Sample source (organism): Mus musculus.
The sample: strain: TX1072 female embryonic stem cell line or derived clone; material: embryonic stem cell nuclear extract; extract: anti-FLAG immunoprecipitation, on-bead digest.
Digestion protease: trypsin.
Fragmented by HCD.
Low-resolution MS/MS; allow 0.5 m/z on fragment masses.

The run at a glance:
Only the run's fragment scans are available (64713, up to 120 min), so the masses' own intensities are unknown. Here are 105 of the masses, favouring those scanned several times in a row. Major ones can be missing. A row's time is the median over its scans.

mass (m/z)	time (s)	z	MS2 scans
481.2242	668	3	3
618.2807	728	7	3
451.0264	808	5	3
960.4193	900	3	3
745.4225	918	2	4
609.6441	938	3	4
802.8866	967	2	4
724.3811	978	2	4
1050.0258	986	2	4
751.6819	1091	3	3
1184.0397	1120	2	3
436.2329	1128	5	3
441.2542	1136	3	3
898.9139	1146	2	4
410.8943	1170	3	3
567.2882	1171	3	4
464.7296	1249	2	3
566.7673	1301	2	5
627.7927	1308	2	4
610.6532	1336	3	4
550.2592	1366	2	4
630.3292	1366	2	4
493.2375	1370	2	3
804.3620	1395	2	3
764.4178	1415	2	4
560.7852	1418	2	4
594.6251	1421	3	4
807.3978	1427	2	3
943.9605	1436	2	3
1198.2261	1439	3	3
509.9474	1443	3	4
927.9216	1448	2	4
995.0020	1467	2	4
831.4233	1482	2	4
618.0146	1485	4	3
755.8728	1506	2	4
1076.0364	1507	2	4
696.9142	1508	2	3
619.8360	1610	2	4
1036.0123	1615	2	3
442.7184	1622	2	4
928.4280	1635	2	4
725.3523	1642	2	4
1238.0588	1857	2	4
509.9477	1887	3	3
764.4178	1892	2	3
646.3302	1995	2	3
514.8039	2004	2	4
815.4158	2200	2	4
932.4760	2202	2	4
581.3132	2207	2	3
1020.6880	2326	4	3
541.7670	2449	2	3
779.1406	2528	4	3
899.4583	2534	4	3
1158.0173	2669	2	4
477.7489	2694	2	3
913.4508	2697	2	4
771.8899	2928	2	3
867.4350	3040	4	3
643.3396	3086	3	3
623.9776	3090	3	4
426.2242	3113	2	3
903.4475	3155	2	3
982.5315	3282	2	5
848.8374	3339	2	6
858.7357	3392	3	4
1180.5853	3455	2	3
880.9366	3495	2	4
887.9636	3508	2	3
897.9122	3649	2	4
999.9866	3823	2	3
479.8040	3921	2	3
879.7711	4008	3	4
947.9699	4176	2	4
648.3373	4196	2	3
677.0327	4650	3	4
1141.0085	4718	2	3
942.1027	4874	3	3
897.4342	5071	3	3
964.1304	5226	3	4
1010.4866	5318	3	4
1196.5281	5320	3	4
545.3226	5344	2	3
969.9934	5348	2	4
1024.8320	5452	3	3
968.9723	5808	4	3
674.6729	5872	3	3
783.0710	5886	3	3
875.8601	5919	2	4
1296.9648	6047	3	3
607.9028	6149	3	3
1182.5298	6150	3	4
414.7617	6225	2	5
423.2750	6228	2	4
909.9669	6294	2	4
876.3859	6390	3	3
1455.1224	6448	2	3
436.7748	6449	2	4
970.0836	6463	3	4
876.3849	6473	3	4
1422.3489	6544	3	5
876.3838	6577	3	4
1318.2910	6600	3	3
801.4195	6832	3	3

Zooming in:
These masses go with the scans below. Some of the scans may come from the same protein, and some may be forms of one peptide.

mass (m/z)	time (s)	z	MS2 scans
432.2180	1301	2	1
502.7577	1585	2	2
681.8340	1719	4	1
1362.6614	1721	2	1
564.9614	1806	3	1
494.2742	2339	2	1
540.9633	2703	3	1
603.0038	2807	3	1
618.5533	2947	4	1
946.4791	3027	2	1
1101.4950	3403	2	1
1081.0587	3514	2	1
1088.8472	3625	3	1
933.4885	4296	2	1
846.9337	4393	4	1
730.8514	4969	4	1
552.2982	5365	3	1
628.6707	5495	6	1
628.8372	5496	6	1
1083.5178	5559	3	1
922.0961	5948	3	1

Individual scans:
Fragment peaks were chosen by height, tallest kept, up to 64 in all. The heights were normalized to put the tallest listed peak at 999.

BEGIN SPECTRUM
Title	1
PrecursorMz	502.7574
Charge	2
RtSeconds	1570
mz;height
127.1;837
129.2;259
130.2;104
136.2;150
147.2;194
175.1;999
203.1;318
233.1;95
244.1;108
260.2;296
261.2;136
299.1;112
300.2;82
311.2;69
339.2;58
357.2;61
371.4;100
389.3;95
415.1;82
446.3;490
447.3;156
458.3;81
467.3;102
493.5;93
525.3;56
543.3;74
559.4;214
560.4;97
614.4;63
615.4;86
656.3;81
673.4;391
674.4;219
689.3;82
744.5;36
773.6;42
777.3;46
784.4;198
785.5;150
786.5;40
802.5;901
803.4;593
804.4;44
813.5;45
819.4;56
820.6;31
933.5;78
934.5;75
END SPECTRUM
Top hit: AMENIGELK
Est. probability: 99%
Source protein: Probable ATP-dependent RNA helicase DDX46 (Ddx46, Q569Z5)
Matched peaks: 147.2 [y(1)] | 260.2 [y(2)] | 389.3 [y(3)] | 446.3 [y(4)] | 559.4 [y(5)] | 673.4 [y(6)] | 802.5 [y(7)] | 933.5 [y(8)] | 467.3 [y(8)^2+] | 203.1 [b(2)] | 129.2 [y(1)-H2O] | 371.4 [y(3)-H2O] | 656.3 [y(6)-NH3] | 784.4 [y(7)-H2O] | 458.3 [y(8)-H2O^2+] | 175.1 [a(2)] | 447.3 [y(4) isotope] | 560.4 [y(5) isotope] | 674.4 [y(6) isotope] | 803.4 [y(7) isotope]

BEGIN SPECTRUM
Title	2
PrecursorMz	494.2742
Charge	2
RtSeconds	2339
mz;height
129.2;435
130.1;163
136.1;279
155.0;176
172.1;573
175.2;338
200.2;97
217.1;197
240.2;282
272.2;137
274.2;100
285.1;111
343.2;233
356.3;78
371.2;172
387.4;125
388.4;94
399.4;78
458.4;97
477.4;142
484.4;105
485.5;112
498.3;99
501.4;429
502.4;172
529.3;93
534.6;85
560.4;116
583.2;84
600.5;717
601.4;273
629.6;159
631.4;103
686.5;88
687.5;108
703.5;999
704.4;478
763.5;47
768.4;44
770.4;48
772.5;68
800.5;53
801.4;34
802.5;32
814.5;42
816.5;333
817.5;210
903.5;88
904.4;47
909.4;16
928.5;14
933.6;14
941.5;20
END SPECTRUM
Top hit: GNLCVNLVR
Est. probability: 99%
Source protein: Complement C1q subcomponent subunit B (C1qb, P14106)
Matched peaks: 175.2 [y(1)] | 274.2 [y(2)] | 387.4 [y(3)] | 501.4 [y(4)] | 600.5 [y(5)] | 703.5 [y(6)] | 816.5 [y(7)] | 172.1 [b(2)] | 285.1 [b(3)] | 484.4 [y(4)-NH3] | 155.0 [b(2)-NH3] | 371.2 [b(4)-NH3] | 583.2 [b(6)-H2O] | 485.5 [precursor-H2O^2+] | 502.4 [y(4) isotope] | 704.4 [y(6) isotope] | 817.5 [y(7) isotope]

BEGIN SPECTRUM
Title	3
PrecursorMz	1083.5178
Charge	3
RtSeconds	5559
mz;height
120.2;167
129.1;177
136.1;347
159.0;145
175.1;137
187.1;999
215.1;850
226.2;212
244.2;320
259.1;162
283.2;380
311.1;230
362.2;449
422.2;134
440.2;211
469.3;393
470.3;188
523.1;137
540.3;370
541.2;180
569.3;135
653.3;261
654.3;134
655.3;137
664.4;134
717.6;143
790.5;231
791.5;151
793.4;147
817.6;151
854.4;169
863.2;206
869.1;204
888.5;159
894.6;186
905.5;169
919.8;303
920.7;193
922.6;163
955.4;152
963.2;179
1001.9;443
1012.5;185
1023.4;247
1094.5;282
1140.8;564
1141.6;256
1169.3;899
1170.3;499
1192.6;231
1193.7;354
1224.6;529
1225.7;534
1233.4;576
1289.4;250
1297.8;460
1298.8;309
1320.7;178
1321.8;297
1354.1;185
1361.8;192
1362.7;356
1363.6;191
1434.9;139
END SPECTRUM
Top hit: TIFYEEQGDYYNQYIQACLDHLAPKPK at M+1
Est. probability: 45%
Also possible: TIFYEEQGDYYNQYIQ[Deamidated]ACLDHLAPKPK (20%); TIFYEEQGDYYN[Deamidated]QYIQACLDHLAPKPK (10%); TIFYEEQGDYYNQ[Deamidated]YIQACLDHLAPKPK (5%)
Source protein: IQ motif containing GTPase activating protein 3 (Iqgap3, F8VQ29), if the peptide is right
Matched peaks (best match): 244.2 [y(2)] | 469.3 [y(4)] | 540.3 [y(5)] | 653.3 [y(6)] | 790.5 [y(7)] | 905.5 [y(8)] | 1192.6 [y(11)] | 1320.7 [y(12)] | 717.6 [y(13)^2+] | 863.2 [y(15)^2+] | 919.8 [y(16)^2+] | 1001.9 [y(17)^2+] | 1140.8 [y(19)^2+] | 1169.3 [y(20)^2+] | 1233.4 [y(21)^2+] | 1297.8 [y(22)^2+] | 215.1 [b(2)] | 362.2 [b(3)] | 129.1 [y(1)-H2O] | 226.2 [y(2)-H2O] | 888.5 [y(8)-NH3] | 1434.9 [y(24)-H2O^2+] | 817.6 [b(13)-H2O^2+] | 955.4 [b(15)-H2O^2+] | 187.1 [a(2)] | 120.2 [immonium F] | 136.1 [immonium Y] | 791.5 [y(7) isotope]

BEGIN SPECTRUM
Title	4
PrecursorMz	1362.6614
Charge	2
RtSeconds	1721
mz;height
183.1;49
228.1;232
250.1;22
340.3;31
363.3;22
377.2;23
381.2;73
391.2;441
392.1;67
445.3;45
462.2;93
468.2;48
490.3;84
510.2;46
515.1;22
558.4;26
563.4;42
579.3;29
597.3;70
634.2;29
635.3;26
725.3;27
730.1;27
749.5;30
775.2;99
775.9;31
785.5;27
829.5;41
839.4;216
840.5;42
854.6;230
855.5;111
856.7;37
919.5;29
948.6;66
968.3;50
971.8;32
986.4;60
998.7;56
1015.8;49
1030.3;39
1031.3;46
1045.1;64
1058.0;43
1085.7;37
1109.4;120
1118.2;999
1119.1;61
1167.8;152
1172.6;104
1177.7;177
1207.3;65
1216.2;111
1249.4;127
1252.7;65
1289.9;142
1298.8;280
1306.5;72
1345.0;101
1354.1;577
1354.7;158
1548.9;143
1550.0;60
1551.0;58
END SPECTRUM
Top hit: LNYVPLEKQEEERQEGGQSESFK
Est. probability: 99%
Source protein: Probable ATP-dependent RNA helicase DDX46 (Ddx46, Q569Z5)
Matched peaks: 381.2 [y(3)] | 510.2 [y(4)] | 597.3 [y(5)] | 725.3 [y(6)] | 839.4 [y(8)] | 968.3 [y(9)] | 1252.7 [y(11)] | 948.6 [y(16)^2+] | 1118.2 [y(19)^2+] | 1167.8 [y(20)^2+] | 1249.4 [y(21)^2+] | 228.1 [b(2)] | 391.2 [b(3)] | 490.3 [b(4)] | 829.5 [b(7)] | 1085.7 [b(9)] | 1172.6 [b(20)^2+] | 1216.2 [b(21)^2+] | 1289.9 [b(22)^2+] | 579.3 [y(5)-H2O] | 462.2 [a(4)] | 1354.1 [precursor-H2O^2+] | 392.1 [b(3) isotope] | 840.5 [y(8) isotope]

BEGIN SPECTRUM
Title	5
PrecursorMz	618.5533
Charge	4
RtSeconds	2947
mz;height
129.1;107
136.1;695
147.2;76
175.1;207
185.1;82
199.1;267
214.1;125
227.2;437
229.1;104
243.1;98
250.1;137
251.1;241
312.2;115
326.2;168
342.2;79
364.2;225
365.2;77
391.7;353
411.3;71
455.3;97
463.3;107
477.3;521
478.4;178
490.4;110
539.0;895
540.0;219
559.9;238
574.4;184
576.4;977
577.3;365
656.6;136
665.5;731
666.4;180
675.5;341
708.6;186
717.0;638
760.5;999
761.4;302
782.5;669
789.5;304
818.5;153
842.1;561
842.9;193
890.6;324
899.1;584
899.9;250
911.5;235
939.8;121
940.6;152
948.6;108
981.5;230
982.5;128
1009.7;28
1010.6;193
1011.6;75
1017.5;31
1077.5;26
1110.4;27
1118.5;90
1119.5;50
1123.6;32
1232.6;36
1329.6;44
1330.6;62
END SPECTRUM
Top hit: HLILVVNYSCPNHYEDYVHR
Est. probability: 99%
Source protein: Probable ATP-dependent RNA helicase DDX46 (Ddx46, Q569Z5)
Matched peaks: 175.1 [y(1)] | 312.2 [y(2)] | 411.3 [y(3)] | 574.4 [y(4)] | 818.5 [y(6)] | 981.5 [y(7)] | 1118.5 [y(8)] | 559.9 [y(8)^2+] | 1232.6 [y(9)] | 1329.6 [y(10)] | 665.5 [y(10)^2+] | 717.0 [y(11)^2+] | 760.5 [y(12)^2+] | 842.1 [y(13)^2+] | 899.1 [y(14)^2+] | 948.6 [y(15)^2+] | 251.1 [b(2)] | 364.2 [b(3)] | 477.3 [b(4)] | 576.4 [b(5)] | 675.5 [b(6)] | 789.5 [b(7)] | 940.6 [b(16)-H2O^2+] | 136.1 [immonium Y] | 365.2 [b(3) isotope] | 478.4 [b(4) isotope] | 577.3 [b(5) isotope] | 982.5 [y(7) isotope] | 1119.5 [y(8) isotope]

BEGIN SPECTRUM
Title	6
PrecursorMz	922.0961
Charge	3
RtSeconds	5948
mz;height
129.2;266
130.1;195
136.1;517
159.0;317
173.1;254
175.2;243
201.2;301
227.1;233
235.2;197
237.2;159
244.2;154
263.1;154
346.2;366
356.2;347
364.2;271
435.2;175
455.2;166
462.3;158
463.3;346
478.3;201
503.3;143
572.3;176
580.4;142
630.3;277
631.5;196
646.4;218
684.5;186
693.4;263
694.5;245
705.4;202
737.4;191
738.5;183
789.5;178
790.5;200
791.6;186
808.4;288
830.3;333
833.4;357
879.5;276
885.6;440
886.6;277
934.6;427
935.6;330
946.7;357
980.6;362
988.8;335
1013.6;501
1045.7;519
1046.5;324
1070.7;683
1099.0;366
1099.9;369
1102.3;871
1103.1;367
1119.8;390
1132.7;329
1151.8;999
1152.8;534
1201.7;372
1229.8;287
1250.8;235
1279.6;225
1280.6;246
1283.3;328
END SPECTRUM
Top hit: VTYVVLDEADRMFDM[Oxidation]GFEPQVMR
Est. probability: 55%
Also possible: VTYVVLDEADRMFDMGFEPQVM[Oxidation]R (25%); VTYVVLDEADRM[Oxidation]FDMGFEPQVMR (20%)
These differ only in where the modification sits.
Source protein: Probable ATP-dependent RNA helicase DDX46 (Ddx46, Q569Z5)
Matched peaks (best match): 175.2 [y(1)] | 630.3 [y(5)] | 830.3 [y(13)^2+] | 1045.7 [y(17)^2+] | 1102.3 [y(18)^2+] | 1151.8 [y(19)^2+] | 201.2 [b(2)] | 364.2 [b(3)] | 463.3 [b(4)] | 790.5 [b(7)] | 346.2 [b(3)-H2O] | 173.1 [a(2)] | 435.2 [a(4)] | 136.1 [immonium Y]

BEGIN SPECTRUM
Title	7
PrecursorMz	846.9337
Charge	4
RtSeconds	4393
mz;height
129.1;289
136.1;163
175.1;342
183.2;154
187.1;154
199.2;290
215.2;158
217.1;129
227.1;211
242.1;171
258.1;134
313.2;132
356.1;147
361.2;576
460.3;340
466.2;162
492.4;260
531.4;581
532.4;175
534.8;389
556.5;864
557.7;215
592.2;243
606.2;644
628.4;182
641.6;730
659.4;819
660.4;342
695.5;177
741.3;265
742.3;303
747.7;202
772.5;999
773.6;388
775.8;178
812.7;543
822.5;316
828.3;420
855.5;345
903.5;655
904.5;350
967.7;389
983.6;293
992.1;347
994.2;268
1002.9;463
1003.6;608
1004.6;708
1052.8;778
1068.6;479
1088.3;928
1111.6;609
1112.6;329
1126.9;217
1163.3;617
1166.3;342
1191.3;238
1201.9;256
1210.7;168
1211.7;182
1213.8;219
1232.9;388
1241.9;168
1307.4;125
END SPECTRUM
Top hit: LLEKEEIQAGVAVANEKGDEEQTMLQAVWR
Est. probability: 99%
Source protein: IQ motif containing GTPase activating protein 3 (Iqgap3, F8VQ29)
Matched peaks: 175.1 [y(1)] | 361.2 [y(2)] | 460.3 [y(3)] | 531.4 [y(4)] | 659.4 [y(5)] | 772.5 [y(6)] | 903.5 [y(7)] | 1004.6 [y(8)] | 967.7 [y(16)^2+] | 1002.9 [y(17)^2+] | 1052.8 [y(18)^2+] | 1088.3 [y(19)^2+] | 1166.3 [y(21)^2+] | 1201.9 [y(22)^2+] | 227.1 [b(2)] | 356.1 [b(3)] | 742.3 [b(6)] | 855.5 [b(7)] | 983.6 [b(8)] | 492.4 [b(8)^2+] | 1111.6 [b(10)] | 556.5 [b(10)^2+] | 1210.7 [b(11)] | 641.6 [b(12)^2+] | 1191.3 [b(22)^2+] | 1241.9 [b(23)^2+] | 828.3 [b(23)^3+] | 1307.4 [b(24)^2+] | 994.2 [y(17)-H2O^2+] | 466.2 [b(4)-H2O] | 199.2 [a(2)] | 532.4 [y(4) isotope] | 660.4 [y(5) isotope] | 773.6 [y(6) isotope] | 904.5 [y(7) isotope] | 1112.6 [b(10) isotope]

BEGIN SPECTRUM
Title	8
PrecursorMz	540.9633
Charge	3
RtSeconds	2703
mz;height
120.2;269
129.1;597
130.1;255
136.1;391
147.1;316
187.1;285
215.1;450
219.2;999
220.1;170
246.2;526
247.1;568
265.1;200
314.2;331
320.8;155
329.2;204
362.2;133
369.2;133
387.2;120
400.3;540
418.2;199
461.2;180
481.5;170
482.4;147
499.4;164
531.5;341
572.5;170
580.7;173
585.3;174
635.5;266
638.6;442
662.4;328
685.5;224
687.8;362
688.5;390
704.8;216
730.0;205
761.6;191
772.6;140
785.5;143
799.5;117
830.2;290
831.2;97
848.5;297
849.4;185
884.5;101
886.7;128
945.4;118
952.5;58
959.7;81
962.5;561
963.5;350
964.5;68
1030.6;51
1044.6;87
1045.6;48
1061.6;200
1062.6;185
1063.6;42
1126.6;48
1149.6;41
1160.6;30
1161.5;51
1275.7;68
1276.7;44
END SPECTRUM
Top hit: VFVDVVNGEYVPRK
Est. probability: 99%
Source protein: Unconventional prefoldin RPB5 interactor (Uri1, Q3TLD5)
Matched peaks: 147.1 [y(1)] | 400.3 [y(3)] | 499.4 [y(4)] | 662.4 [y(5)] | 848.5 [y(7)] | 962.5 [y(8)] | 1061.6 [y(9)] | 531.5 [y(9)^2+] | 1160.6 [y(10)] | 580.7 [y(10)^2+] | 1275.7 [y(11)] | 638.6 [y(11)^2+] | 687.8 [y(12)^2+] | 761.6 [y(13)^2+] | 247.1 [b(2)] | 461.2 [b(4)] | 387.2 [b(7)^2+] | 129.1 [y(1)-H2O] | 1044.6 [y(9)-NH3] | 219.2 [a(2)] | 120.2 [immonium F] | 136.1 [immonium Y] | 849.4 [y(7) isotope] | 963.5 [y(8) isotope] | 1045.6 [y(9)-NH3 isotope] | 1276.7 [y(11) isotope]

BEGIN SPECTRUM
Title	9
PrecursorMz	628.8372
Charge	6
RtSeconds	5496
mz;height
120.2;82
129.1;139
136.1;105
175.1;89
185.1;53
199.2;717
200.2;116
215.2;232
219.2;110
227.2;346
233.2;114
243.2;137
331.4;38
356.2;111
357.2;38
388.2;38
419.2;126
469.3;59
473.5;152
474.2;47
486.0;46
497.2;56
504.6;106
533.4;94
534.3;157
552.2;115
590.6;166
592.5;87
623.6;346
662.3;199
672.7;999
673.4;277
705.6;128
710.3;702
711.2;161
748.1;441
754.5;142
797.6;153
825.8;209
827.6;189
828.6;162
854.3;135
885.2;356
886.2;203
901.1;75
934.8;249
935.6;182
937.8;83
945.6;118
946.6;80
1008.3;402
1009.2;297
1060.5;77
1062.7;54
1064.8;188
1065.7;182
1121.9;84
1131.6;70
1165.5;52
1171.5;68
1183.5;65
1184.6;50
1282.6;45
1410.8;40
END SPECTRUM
Top hit: LLELLGHYQESGSVIIFVDKQEHADGLLKDLMR at M+1
Est. probability: 90%
Source protein: Probable ATP-dependent RNA helicase DDX46 (Ddx46, Q569Z5)
Matched peaks: 175.1 [y(1)] | 419.2 [y(3)] | 534.3 [y(4)] | 662.3 [y(5)] | 388.2 [y(6)^2+] | 945.6 [y(8)] | 473.5 [y(8)^2+] | 1060.5 [y(9)] | 1131.6 [y(10)] | 827.6 [y(14)^2+] | 885.2 [y(15)^2+] | 934.8 [y(16)^2+] | 623.6 [y(16)^3+] | 1008.3 [y(17)^2+] | 672.7 [y(17)^3+] | 1064.8 [y(18)^2+] | 710.3 [y(18)^3+] | 901.1 [y(24)^3+] | 1062.7 [y(28)^3+] | 227.2 [b(2)] | 356.2 [b(3)] | 469.3 [b(4)] | 1121.9 [b(20)^2+] | 1410.8 [b(13)-NH3] | 199.2 [a(2)] | 748.1 [y(19)^3+ or b(20)^3+] | 120.2 [immonium F] | 136.1 [immonium Y] | 357.2 [b(3) isotope] | 946.6 [y(8) isotope]

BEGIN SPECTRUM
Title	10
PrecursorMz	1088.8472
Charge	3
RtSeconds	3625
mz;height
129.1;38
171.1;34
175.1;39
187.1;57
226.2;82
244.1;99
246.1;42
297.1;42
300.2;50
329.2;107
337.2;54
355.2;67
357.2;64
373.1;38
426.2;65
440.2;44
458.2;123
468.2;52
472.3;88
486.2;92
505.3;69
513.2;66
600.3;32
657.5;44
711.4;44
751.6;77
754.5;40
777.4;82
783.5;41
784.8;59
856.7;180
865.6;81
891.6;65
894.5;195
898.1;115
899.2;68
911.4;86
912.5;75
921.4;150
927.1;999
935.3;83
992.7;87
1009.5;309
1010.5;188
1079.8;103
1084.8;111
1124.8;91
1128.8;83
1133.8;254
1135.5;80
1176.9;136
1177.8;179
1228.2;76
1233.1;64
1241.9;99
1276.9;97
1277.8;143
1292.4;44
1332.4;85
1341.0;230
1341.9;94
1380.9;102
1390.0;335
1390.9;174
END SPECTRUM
Top hit: no confident match

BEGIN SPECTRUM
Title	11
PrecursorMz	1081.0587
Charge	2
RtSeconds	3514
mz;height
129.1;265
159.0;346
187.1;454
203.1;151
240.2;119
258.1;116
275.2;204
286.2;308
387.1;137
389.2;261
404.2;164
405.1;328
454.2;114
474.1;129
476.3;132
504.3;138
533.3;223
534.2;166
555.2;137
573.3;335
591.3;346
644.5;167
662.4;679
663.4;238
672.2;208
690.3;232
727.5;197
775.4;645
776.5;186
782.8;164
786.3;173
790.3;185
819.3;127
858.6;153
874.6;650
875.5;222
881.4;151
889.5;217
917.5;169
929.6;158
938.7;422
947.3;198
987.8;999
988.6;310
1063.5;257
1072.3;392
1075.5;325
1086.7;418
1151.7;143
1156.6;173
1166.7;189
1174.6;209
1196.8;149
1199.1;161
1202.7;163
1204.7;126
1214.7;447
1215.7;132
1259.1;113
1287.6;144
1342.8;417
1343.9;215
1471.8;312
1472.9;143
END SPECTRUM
Top hit: SVVCSDVEQQVIVIEEEKK
Est. probability: 99%
Source protein: Probable ATP-dependent RNA helicase DDX46 (Ddx46, Q569Z5)
Matched peaks: 275.2 [y(2)] | 404.2 [y(3)] | 533.3 [y(4)] | 662.4 [y(5)] | 775.4 [y(6)] | 874.6 [y(7)] | 1086.7 [y(9)] | 1214.7 [y(10)] | 1342.8 [y(11)] | 1471.8 [y(12)] | 938.7 [y(16)^2+] | 187.1 [b(2)] | 286.2 [b(3)] | 389.2 [b(4)] | 476.3 [b(5)] | 591.3 [b(6)] | 690.3 [b(7)] | 819.3 [b(8)] | 947.3 [b(9)] | 1075.5 [b(10)] | 1174.6 [b(11)] | 1287.6 [b(12)] | 129.1 [y(1)-H2O] | 1196.8 [y(10)-H2O] | 727.5 [y(12)-H2O^2+] | 573.3 [b(6)-H2O] | 1156.6 [b(11)-H2O] | 159.0 [a(2)] | 672.2 [b(7)-H2O or y(11)^2+] | 987.8 [y(8) or y(17)^2+] | 1072.3 [precursor-H2O^2+] | 663.4 [y(5) isotope] | 776.5 [y(6) isotope] | 875.5 [y(7) isotope] | 1215.7 [y(10) isotope] | 1343.9 [y(11) isotope] | 1472.9 [y(12) isotope]

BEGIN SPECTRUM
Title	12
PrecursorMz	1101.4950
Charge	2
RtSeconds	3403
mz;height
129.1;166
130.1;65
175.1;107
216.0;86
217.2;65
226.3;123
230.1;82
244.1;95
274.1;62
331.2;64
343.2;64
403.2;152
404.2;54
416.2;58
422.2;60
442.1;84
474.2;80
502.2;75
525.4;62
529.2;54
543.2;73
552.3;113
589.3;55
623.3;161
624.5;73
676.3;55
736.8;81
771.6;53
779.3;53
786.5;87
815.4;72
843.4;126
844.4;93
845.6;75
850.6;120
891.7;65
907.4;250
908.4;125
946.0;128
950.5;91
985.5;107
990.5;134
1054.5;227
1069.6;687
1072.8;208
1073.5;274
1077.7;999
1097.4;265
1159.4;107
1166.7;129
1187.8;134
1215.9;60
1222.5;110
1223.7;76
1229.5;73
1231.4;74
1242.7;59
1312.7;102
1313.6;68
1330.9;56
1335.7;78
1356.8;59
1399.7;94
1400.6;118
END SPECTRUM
Top hit: no peptide assigned

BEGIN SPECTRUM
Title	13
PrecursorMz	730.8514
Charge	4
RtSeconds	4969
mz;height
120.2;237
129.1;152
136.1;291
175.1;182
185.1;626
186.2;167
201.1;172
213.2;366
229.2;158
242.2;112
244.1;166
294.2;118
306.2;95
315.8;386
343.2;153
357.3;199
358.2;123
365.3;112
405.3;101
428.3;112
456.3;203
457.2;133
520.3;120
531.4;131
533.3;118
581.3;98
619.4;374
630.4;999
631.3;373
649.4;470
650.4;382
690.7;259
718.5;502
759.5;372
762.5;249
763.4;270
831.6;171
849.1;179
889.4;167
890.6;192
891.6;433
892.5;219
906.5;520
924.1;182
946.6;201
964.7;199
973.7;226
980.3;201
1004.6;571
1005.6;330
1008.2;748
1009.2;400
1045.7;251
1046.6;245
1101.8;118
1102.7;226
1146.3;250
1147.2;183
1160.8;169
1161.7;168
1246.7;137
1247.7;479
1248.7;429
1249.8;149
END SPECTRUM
Top hit: RVTYVVLDEADRM[Oxidation]FDMGFEPQVMR
Est. probability: 55%
Also possible: RVTYVVLDEADRMFDM[Oxidation]GFEPQVMR (40%)
These differ only in where the modification sits.
Source protein: Probable ATP-dependent RNA helicase DDX46 (Ddx46, Q569Z5)
Matched peaks (best match): 175.1 [y(1)] | 306.2 [y(2)] | 405.3 [y(3)] | 533.3 [y(4)] | 630.4 [y(5)] | 315.8 [y(5)^2+] | 759.5 [y(6)] | 906.5 [y(7)] | 1045.7 [y(17)^2+] | 357.3 [b(3)] | 520.3 [b(4)] | 619.4 [b(5)] | 718.5 [b(6)] | 831.6 [b(7)] | 946.6 [b(8)] | 1008.2 [b(17)^2+] | 1146.3 [b(19)^2+] | 129.1 [a(1)] | 889.4 [y(7)-NH3 or y(22)^3+] | 120.2 [immonium F] | 136.1 [immonium Y] | 631.3 [y(5) isotope]

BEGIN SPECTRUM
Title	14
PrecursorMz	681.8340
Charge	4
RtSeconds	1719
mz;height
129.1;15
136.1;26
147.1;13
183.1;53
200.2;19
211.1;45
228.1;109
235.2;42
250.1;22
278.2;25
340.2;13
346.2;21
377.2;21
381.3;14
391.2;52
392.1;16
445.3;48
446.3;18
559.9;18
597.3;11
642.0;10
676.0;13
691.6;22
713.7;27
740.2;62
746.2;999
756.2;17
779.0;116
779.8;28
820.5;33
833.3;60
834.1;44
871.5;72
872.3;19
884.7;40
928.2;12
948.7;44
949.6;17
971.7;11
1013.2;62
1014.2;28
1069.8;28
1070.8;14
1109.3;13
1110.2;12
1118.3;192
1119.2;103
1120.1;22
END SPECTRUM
Same neutral mass as scan 4, at another charge and at about the same time. The peaks in common include scan 4's b(2), b(3), y(16)^2+ and y(19)^2+.
Top hit: LNYVPLEKQEEERQEGGQSESFK
Est. probability: 99%
Source protein: Probable ATP-dependent RNA helicase DDX46 (Ddx46, Q569Z5)
Matched peaks: 691.6 [y(12)^2+] | 820.5 [y(14)^2+] | 884.7 [y(15)^2+] | 948.7 [y(16)^2+] | 1013.2 [y(17)^2+] | 1069.8 [y(18)^2+] | 713.7 [y(18)^3+] | 1118.3 [y(19)^2+] | 746.2 [y(19)^3+] | 779.0 [y(20)^3+] | 833.3 [y(21)^3+] | 228.1 [b(2)] | 391.2 [b(3)] | 211.1 [b(2)-NH3] | 136.1 [immonium Y] | 392.1 [b(3) isotope]

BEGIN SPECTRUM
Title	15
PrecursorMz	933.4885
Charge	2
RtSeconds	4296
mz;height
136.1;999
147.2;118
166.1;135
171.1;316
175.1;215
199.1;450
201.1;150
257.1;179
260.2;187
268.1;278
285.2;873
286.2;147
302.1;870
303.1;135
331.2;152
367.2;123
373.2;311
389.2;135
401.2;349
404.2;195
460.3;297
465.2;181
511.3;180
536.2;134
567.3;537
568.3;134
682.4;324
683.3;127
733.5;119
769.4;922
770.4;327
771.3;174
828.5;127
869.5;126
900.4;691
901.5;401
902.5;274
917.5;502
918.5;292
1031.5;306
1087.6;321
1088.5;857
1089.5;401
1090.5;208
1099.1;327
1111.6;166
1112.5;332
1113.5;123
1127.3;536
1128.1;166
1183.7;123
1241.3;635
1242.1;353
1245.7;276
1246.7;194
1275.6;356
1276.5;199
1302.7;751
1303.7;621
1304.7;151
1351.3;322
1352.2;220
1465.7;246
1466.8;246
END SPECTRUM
Top hit: VVCVYGGTGISEQIAELK
Est. probability: 99%
Source protein: Probable ATP-dependent RNA helicase DDX46 (Ddx46, Q569Z5)
Matched peaks: 147.2 [y(1)] | 260.2 [y(2)] | 389.2 [y(3)] | 460.3 [y(4)] | 917.5 [y(8)] | 1087.6 [y(10)] | 1245.7 [y(12)] | 1302.7 [y(13)] | 1465.7 [y(14)] | 733.5 [y(14)^2+] | 199.1 [b(2)] | 302.1 [b(3)] | 401.2 [b(4)] | 900.4 [y(8)-NH3] | 171.1 [a(2)] | 373.2 [a(4)] | 136.1 [immonium Y] | 901.5 [y(8)-NH3 isotope] | 918.5 [y(8) isotope] | 1246.7 [y(12) isotope] | 1303.7 [y(13) isotope] | 1466.8 [y(14) isotope]

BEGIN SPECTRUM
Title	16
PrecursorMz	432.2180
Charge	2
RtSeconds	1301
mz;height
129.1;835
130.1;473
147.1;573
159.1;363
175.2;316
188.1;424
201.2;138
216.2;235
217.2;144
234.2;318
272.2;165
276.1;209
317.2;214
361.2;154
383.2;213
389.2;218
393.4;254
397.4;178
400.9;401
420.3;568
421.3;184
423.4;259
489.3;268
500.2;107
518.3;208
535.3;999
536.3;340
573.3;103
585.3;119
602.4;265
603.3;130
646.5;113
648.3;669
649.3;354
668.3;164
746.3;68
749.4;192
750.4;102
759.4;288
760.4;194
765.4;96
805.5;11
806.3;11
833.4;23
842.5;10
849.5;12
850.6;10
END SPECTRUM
Top hit: NTLDCGLK
Est. probability: 99%
Source protein: Tricarboxylate transport protein, mitochondrial (Slc25a1, Q8JZU2)
Matched peaks: 147.1 [y(1)] | 317.2 [y(3)] | 420.3 [y(4)] | 535.3 [y(5)] | 648.3 [y(6)] | 749.4 [y(7)] | 216.2 [b(2)] | 129.1 [y(1)-H2O] | 188.1 [a(2)] | 423.4 [precursor-H2O^2+] | 421.3 [y(4) isotope] | 536.3 [y(5) isotope] | 649.3 [y(6) isotope] | 750.4 [y(7) isotope]

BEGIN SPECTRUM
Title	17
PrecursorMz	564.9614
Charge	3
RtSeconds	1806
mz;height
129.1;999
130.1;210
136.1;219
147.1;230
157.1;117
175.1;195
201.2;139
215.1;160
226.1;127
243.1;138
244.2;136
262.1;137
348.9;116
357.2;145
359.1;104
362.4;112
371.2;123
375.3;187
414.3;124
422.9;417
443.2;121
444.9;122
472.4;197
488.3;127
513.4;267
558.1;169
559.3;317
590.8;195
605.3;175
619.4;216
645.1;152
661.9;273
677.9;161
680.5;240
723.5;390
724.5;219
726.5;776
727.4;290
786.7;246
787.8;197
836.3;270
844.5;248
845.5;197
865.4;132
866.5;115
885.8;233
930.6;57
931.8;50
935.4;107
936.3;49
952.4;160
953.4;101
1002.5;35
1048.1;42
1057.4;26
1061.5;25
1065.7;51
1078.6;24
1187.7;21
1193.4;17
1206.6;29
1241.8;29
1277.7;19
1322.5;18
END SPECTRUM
Top hit: KNKEQLSDMMILDK
Est. probability: 99%
Source protein: IQ motif containing GTPase activating protein 3 (Iqgap3, F8VQ29)
Matched peaks: 147.1 [y(1)] | 262.1 [y(2)] | 375.3 [y(3)] | 488.3 [y(4)] | 619.4 [y(5)] | 865.4 [y(7)] | 952.4 [y(8)] | 1065.7 [y(9)] | 1193.4 [y(10)] | 1322.5 [y(11)] | 661.9 [y(11)^2+] | 243.1 [b(2)] | 371.2 [b(3)] | 359.1 [b(9)^3+] | 129.1 [y(1)-H2O] | 357.2 [y(3)-H2O] | 226.1 [b(2)-NH3] | 723.5 [b(6)-H2O] | 1057.4 [b(9)-NH3] | 1187.7 [b(10)-H2O] | 215.1 [a(2)] | 472.4 [b(8)^2+ or a(4)] | 559.3 [precursor-H2O^3+] | 724.5 [b(6)-H2O isotope] | 953.4 [y(8) isotope]

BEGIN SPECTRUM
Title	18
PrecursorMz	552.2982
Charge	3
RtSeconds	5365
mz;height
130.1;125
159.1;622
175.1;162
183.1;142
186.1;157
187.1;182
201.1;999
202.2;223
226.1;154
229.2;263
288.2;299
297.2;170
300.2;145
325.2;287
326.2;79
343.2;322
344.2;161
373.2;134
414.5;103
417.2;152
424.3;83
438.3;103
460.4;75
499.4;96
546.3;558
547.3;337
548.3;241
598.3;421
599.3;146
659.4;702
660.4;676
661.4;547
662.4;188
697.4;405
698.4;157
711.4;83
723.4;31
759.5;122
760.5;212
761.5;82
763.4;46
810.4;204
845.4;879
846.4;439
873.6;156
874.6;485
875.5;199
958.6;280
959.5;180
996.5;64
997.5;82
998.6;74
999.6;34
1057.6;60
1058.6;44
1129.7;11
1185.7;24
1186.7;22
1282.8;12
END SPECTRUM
Top hit: VTGDPGAVLWLEEIR
Est. probability: 99%
Source protein: IQ motif containing GTPase activating protein 3 (Iqgap3, F8VQ29)
Matched peaks: 175.1 [y(1)] | 288.2 [y(2)] | 417.2 [y(3)] | 546.3 [y(4)] | 659.4 [y(5)] | 845.4 [y(6)] | 958.6 [y(7)] | 1057.6 [y(8)] | 1185.7 [y(10)] | 1282.8 [y(11)] | 201.1 [b(2)] | 373.2 [b(4)] | 187.1 [b(4)^2+] | 598.3 [b(7)] | 697.4 [b(8)] | 810.4 [b(9)] | 996.5 [b(10)] | 183.1 [b(2)-H2O] | 159.1 [immonium W] | 599.3 [b(7) isotope] | 698.4 [b(8) isotope] | 846.4 [y(6) isotope] | 959.5 [y(7) isotope] | 1058.6 [y(8) isotope] | 1186.7 [y(10) isotope]

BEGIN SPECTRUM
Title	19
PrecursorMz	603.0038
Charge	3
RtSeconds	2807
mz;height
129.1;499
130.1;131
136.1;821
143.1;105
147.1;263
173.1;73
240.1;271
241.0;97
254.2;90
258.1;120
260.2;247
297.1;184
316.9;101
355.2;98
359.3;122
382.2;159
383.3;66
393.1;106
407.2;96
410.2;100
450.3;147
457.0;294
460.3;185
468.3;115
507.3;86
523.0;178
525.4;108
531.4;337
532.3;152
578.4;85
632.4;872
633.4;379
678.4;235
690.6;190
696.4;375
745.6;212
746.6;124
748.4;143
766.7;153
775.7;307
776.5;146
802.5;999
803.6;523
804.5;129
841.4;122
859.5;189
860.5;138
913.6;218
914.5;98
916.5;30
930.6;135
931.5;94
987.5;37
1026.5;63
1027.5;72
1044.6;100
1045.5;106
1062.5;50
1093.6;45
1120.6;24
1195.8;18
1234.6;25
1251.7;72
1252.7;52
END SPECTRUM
Top hit: EQGLKGTYQGLTATVLK
Est. probability: 99%
Source protein: Tricarboxylate transport protein, mitochondrial (Slc25a1, Q8JZU2)
Matched peaks: 147.1 [y(1)] | 260.2 [y(2)] | 359.3 [y(3)] | 460.3 [y(4)] | 531.4 [y(5)] | 632.4 [y(6)] | 316.9 [y(6)^2+] | 745.6 [y(7)] | 802.5 [y(8)] | 930.6 [y(9)] | 1093.6 [y(10)] | 1251.7 [y(12)] | 690.6 [y(13)^2+] | 775.7 [y(15)^2+] | 258.1 [b(2)] | 1062.5 [b(10)] | 129.1 [y(1)-H2O] | 913.6 [y(9)-NH3] | 457.0 [y(9)-H2O^2+] | 240.1 [b(2)-H2O] | 297.1 [b(3)-H2O] | 410.2 [b(4)-H2O] | 696.4 [b(7)-H2O] | 859.5 [b(8)-H2O] | 987.5 [b(9)-H2O] | 1044.6 [b(10)-H2O] | 1045.5 [b(10)-NH3] | 136.1 [immonium Y] | 532.3 [y(5) isotope] | 633.4 [y(6) isotope] | 746.6 [y(7) isotope] | 803.6 [y(8) isotope] | 914.5 [y(9)-NH3 isotope] | 931.5 [y(9) isotope] | 1252.7 [y(12) isotope]

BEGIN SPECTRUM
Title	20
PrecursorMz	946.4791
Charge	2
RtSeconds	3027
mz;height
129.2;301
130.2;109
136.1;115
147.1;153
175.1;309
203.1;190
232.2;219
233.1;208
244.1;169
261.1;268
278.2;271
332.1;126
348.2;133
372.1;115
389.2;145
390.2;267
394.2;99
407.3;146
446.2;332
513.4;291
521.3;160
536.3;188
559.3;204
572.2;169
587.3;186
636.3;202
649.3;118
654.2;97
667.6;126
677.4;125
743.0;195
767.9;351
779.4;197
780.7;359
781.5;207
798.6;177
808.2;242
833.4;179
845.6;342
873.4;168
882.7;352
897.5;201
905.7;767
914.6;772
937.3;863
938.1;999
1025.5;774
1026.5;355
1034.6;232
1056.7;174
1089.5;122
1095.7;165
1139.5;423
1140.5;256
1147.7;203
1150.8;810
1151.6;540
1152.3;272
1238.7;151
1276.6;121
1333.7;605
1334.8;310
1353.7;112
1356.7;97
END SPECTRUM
Relative to scan 1, the neutral mass is about 887.44 Da heavier. Shared peaks include that scan's b(2) and y(1). Shifted by that mass: that scan's y(2) to 1147.7 (y(9) here), y(3) to 1276.6 (y(10) here), y(4) to 1333.7 (y(11) here).
Top hit: AMENIGELKKEIEEMK
Est. probability: 99%
Source protein: Probable ATP-dependent RNA helicase DDX46 (Ddx46, Q569Z5)
Matched peaks: 147.1 [y(1)] | 278.2 [y(2)] | 407.3 [y(3)] | 536.3 [y(4)] | 649.3 [y(5)] | 1034.6 [y(8)] | 1147.7 [y(9)] | 1276.6 [y(10)] | 1333.7 [y(11)] | 667.6 [y(11)^2+] | 845.6 [y(14)^2+] | 203.1 [b(2)] | 332.1 [b(3)] | 446.2 [b(4)] | 559.3 [b(5)] | 1356.7 [b(12)] | 808.2 [b(14)^2+] | 129.2 [y(1)-H2O] | 261.1 [y(2)-NH3] | 389.2 [y(3)-H2O] | 390.2 [y(3)-NH3] | 175.1 [a(2)] | 937.3 [precursor-H2O^2+] | 1334.8 [y(11) isotope]

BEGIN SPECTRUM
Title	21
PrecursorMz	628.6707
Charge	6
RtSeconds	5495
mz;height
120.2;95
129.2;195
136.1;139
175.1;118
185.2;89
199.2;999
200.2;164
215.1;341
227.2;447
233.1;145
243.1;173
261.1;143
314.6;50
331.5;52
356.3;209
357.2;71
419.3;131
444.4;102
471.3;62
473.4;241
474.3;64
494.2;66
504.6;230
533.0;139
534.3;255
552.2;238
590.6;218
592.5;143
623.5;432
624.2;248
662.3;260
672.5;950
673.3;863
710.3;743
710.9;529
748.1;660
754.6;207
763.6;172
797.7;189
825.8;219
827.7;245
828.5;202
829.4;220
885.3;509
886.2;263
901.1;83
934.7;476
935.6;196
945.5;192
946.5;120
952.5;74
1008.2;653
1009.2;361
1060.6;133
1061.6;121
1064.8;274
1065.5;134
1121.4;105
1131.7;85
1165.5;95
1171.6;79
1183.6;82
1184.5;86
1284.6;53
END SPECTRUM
Top hit: LLELLGHYQESGSVIIFVDKQEHADGLLKDLMR
Est. probability: 99%
Source protein: Probable ATP-dependent RNA helicase DDX46 (Ddx46, Q569Z5)
Matched peaks: 175.1 [y(1)] | 419.3 [y(3)] | 534.3 [y(4)] | 662.3 [y(5)] | 331.5 [y(5)^2+] | 945.5 [y(8)] | 473.4 [y(8)^2+] | 1060.6 [y(9)] | 1131.7 [y(10)] | 827.7 [y(14)^2+] | 885.3 [y(15)^2+] | 934.7 [y(16)^2+] | 623.5 [y(16)^3+] | 1008.2 [y(17)^2+] | 672.5 [y(17)^3+] | 1064.8 [y(18)^2+] | 710.3 [y(18)^3+] | 901.1 [y(24)^3+] | 227.2 [b(2)] | 356.3 [b(3)] | 199.2 [a(2)] | 748.1 [y(19)^3+ or b(20)^3+] | 763.6 [y(13)^2+ or b(14)^2+] | 1121.4 [y(19)^2+ or b(20)^2+] | 120.2 [immonium F] | 136.1 [immonium Y] | 357.2 [b(3) isotope] | 946.5 [y(8) isotope]

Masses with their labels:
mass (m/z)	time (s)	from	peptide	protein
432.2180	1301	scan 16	NTLDCGLK	Slc25a1
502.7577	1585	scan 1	AMENIGELK	Ddx46
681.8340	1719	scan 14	LNYVPLEKQEEERQEGGQSESFK	Ddx46
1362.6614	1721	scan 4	LNYVPLEKQEEERQEGGQSESFK	Ddx46
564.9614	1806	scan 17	KNKEQLSDMMILDK	Iqgap3
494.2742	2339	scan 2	GNLCVNLVR	C1qb
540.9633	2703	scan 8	VFVDVVNGEYVPRK	Uri1
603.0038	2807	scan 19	EQGLKGTYQGLTATVLK	Slc25a1
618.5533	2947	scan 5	HLILVVNYSCPNHYEDYVHR	Ddx46
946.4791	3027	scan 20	AMENIGELKKEIEEMK	Ddx46
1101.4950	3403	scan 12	unlabelled	-
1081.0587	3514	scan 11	SVVCSDVEQQVIVIEEEKK	Ddx46
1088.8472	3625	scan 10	unlabelled	-
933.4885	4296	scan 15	VVCVYGGTGISEQIAELK	Ddx46
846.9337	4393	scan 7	LLEKEEIQAGVAVANEKGDEEQTMLQAVWR	Iqgap3
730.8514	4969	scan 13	RVTYVVLDEADRM[Oxidation]FDMGFEPQVMR (site uncertain)	Ddx46
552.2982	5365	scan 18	VTGDPGAVLWLEEIR	Iqgap3
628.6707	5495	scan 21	LLELLGHYQESGSVIIFVDKQEHADGLLKDLMR	Ddx46
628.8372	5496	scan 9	LLELLGHYQESGSVIIFVDKQEHADGLLKDLMR at M+1	Ddx46
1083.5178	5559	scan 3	TIFYEEQGDYYNQYIQACLDHLAPKPK at M+1 (only a guess)	Iqgap3, if the peptide is right
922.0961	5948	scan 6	VTYVVLDEADRMFDM[Oxidation]GFEPQVMR (site uncertain)	Ddx46

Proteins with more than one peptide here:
- Scans 1, 4, 5, 6, 9, 11, 13, 14, 15, 20 and 21: 9 peptides of Probable ATP-dependent RNA helicase DDX46 (Ddx46, Q569Z5). These scans cover residues 178-193, 476-493, 522-545, 587-605, 609-641, 687-706 and 909-931 of its 1032 residues.
- Scans 7, 17 and 18: 3 peptides of IQ motif containing GTPase activating protein 3 (Iqgap3, F8VQ29). These scans cover residues 354-383, 580-594 and 926-939 of its 1632 residues. Scan 3 may belong here too.
- Scans 16 and 19: 2 peptides of Tricarboxylate transport protein, mitochondrial (Slc25a1, Q8JZU2). These scans cover residues 174-190 and 258-265 of its 311 residues.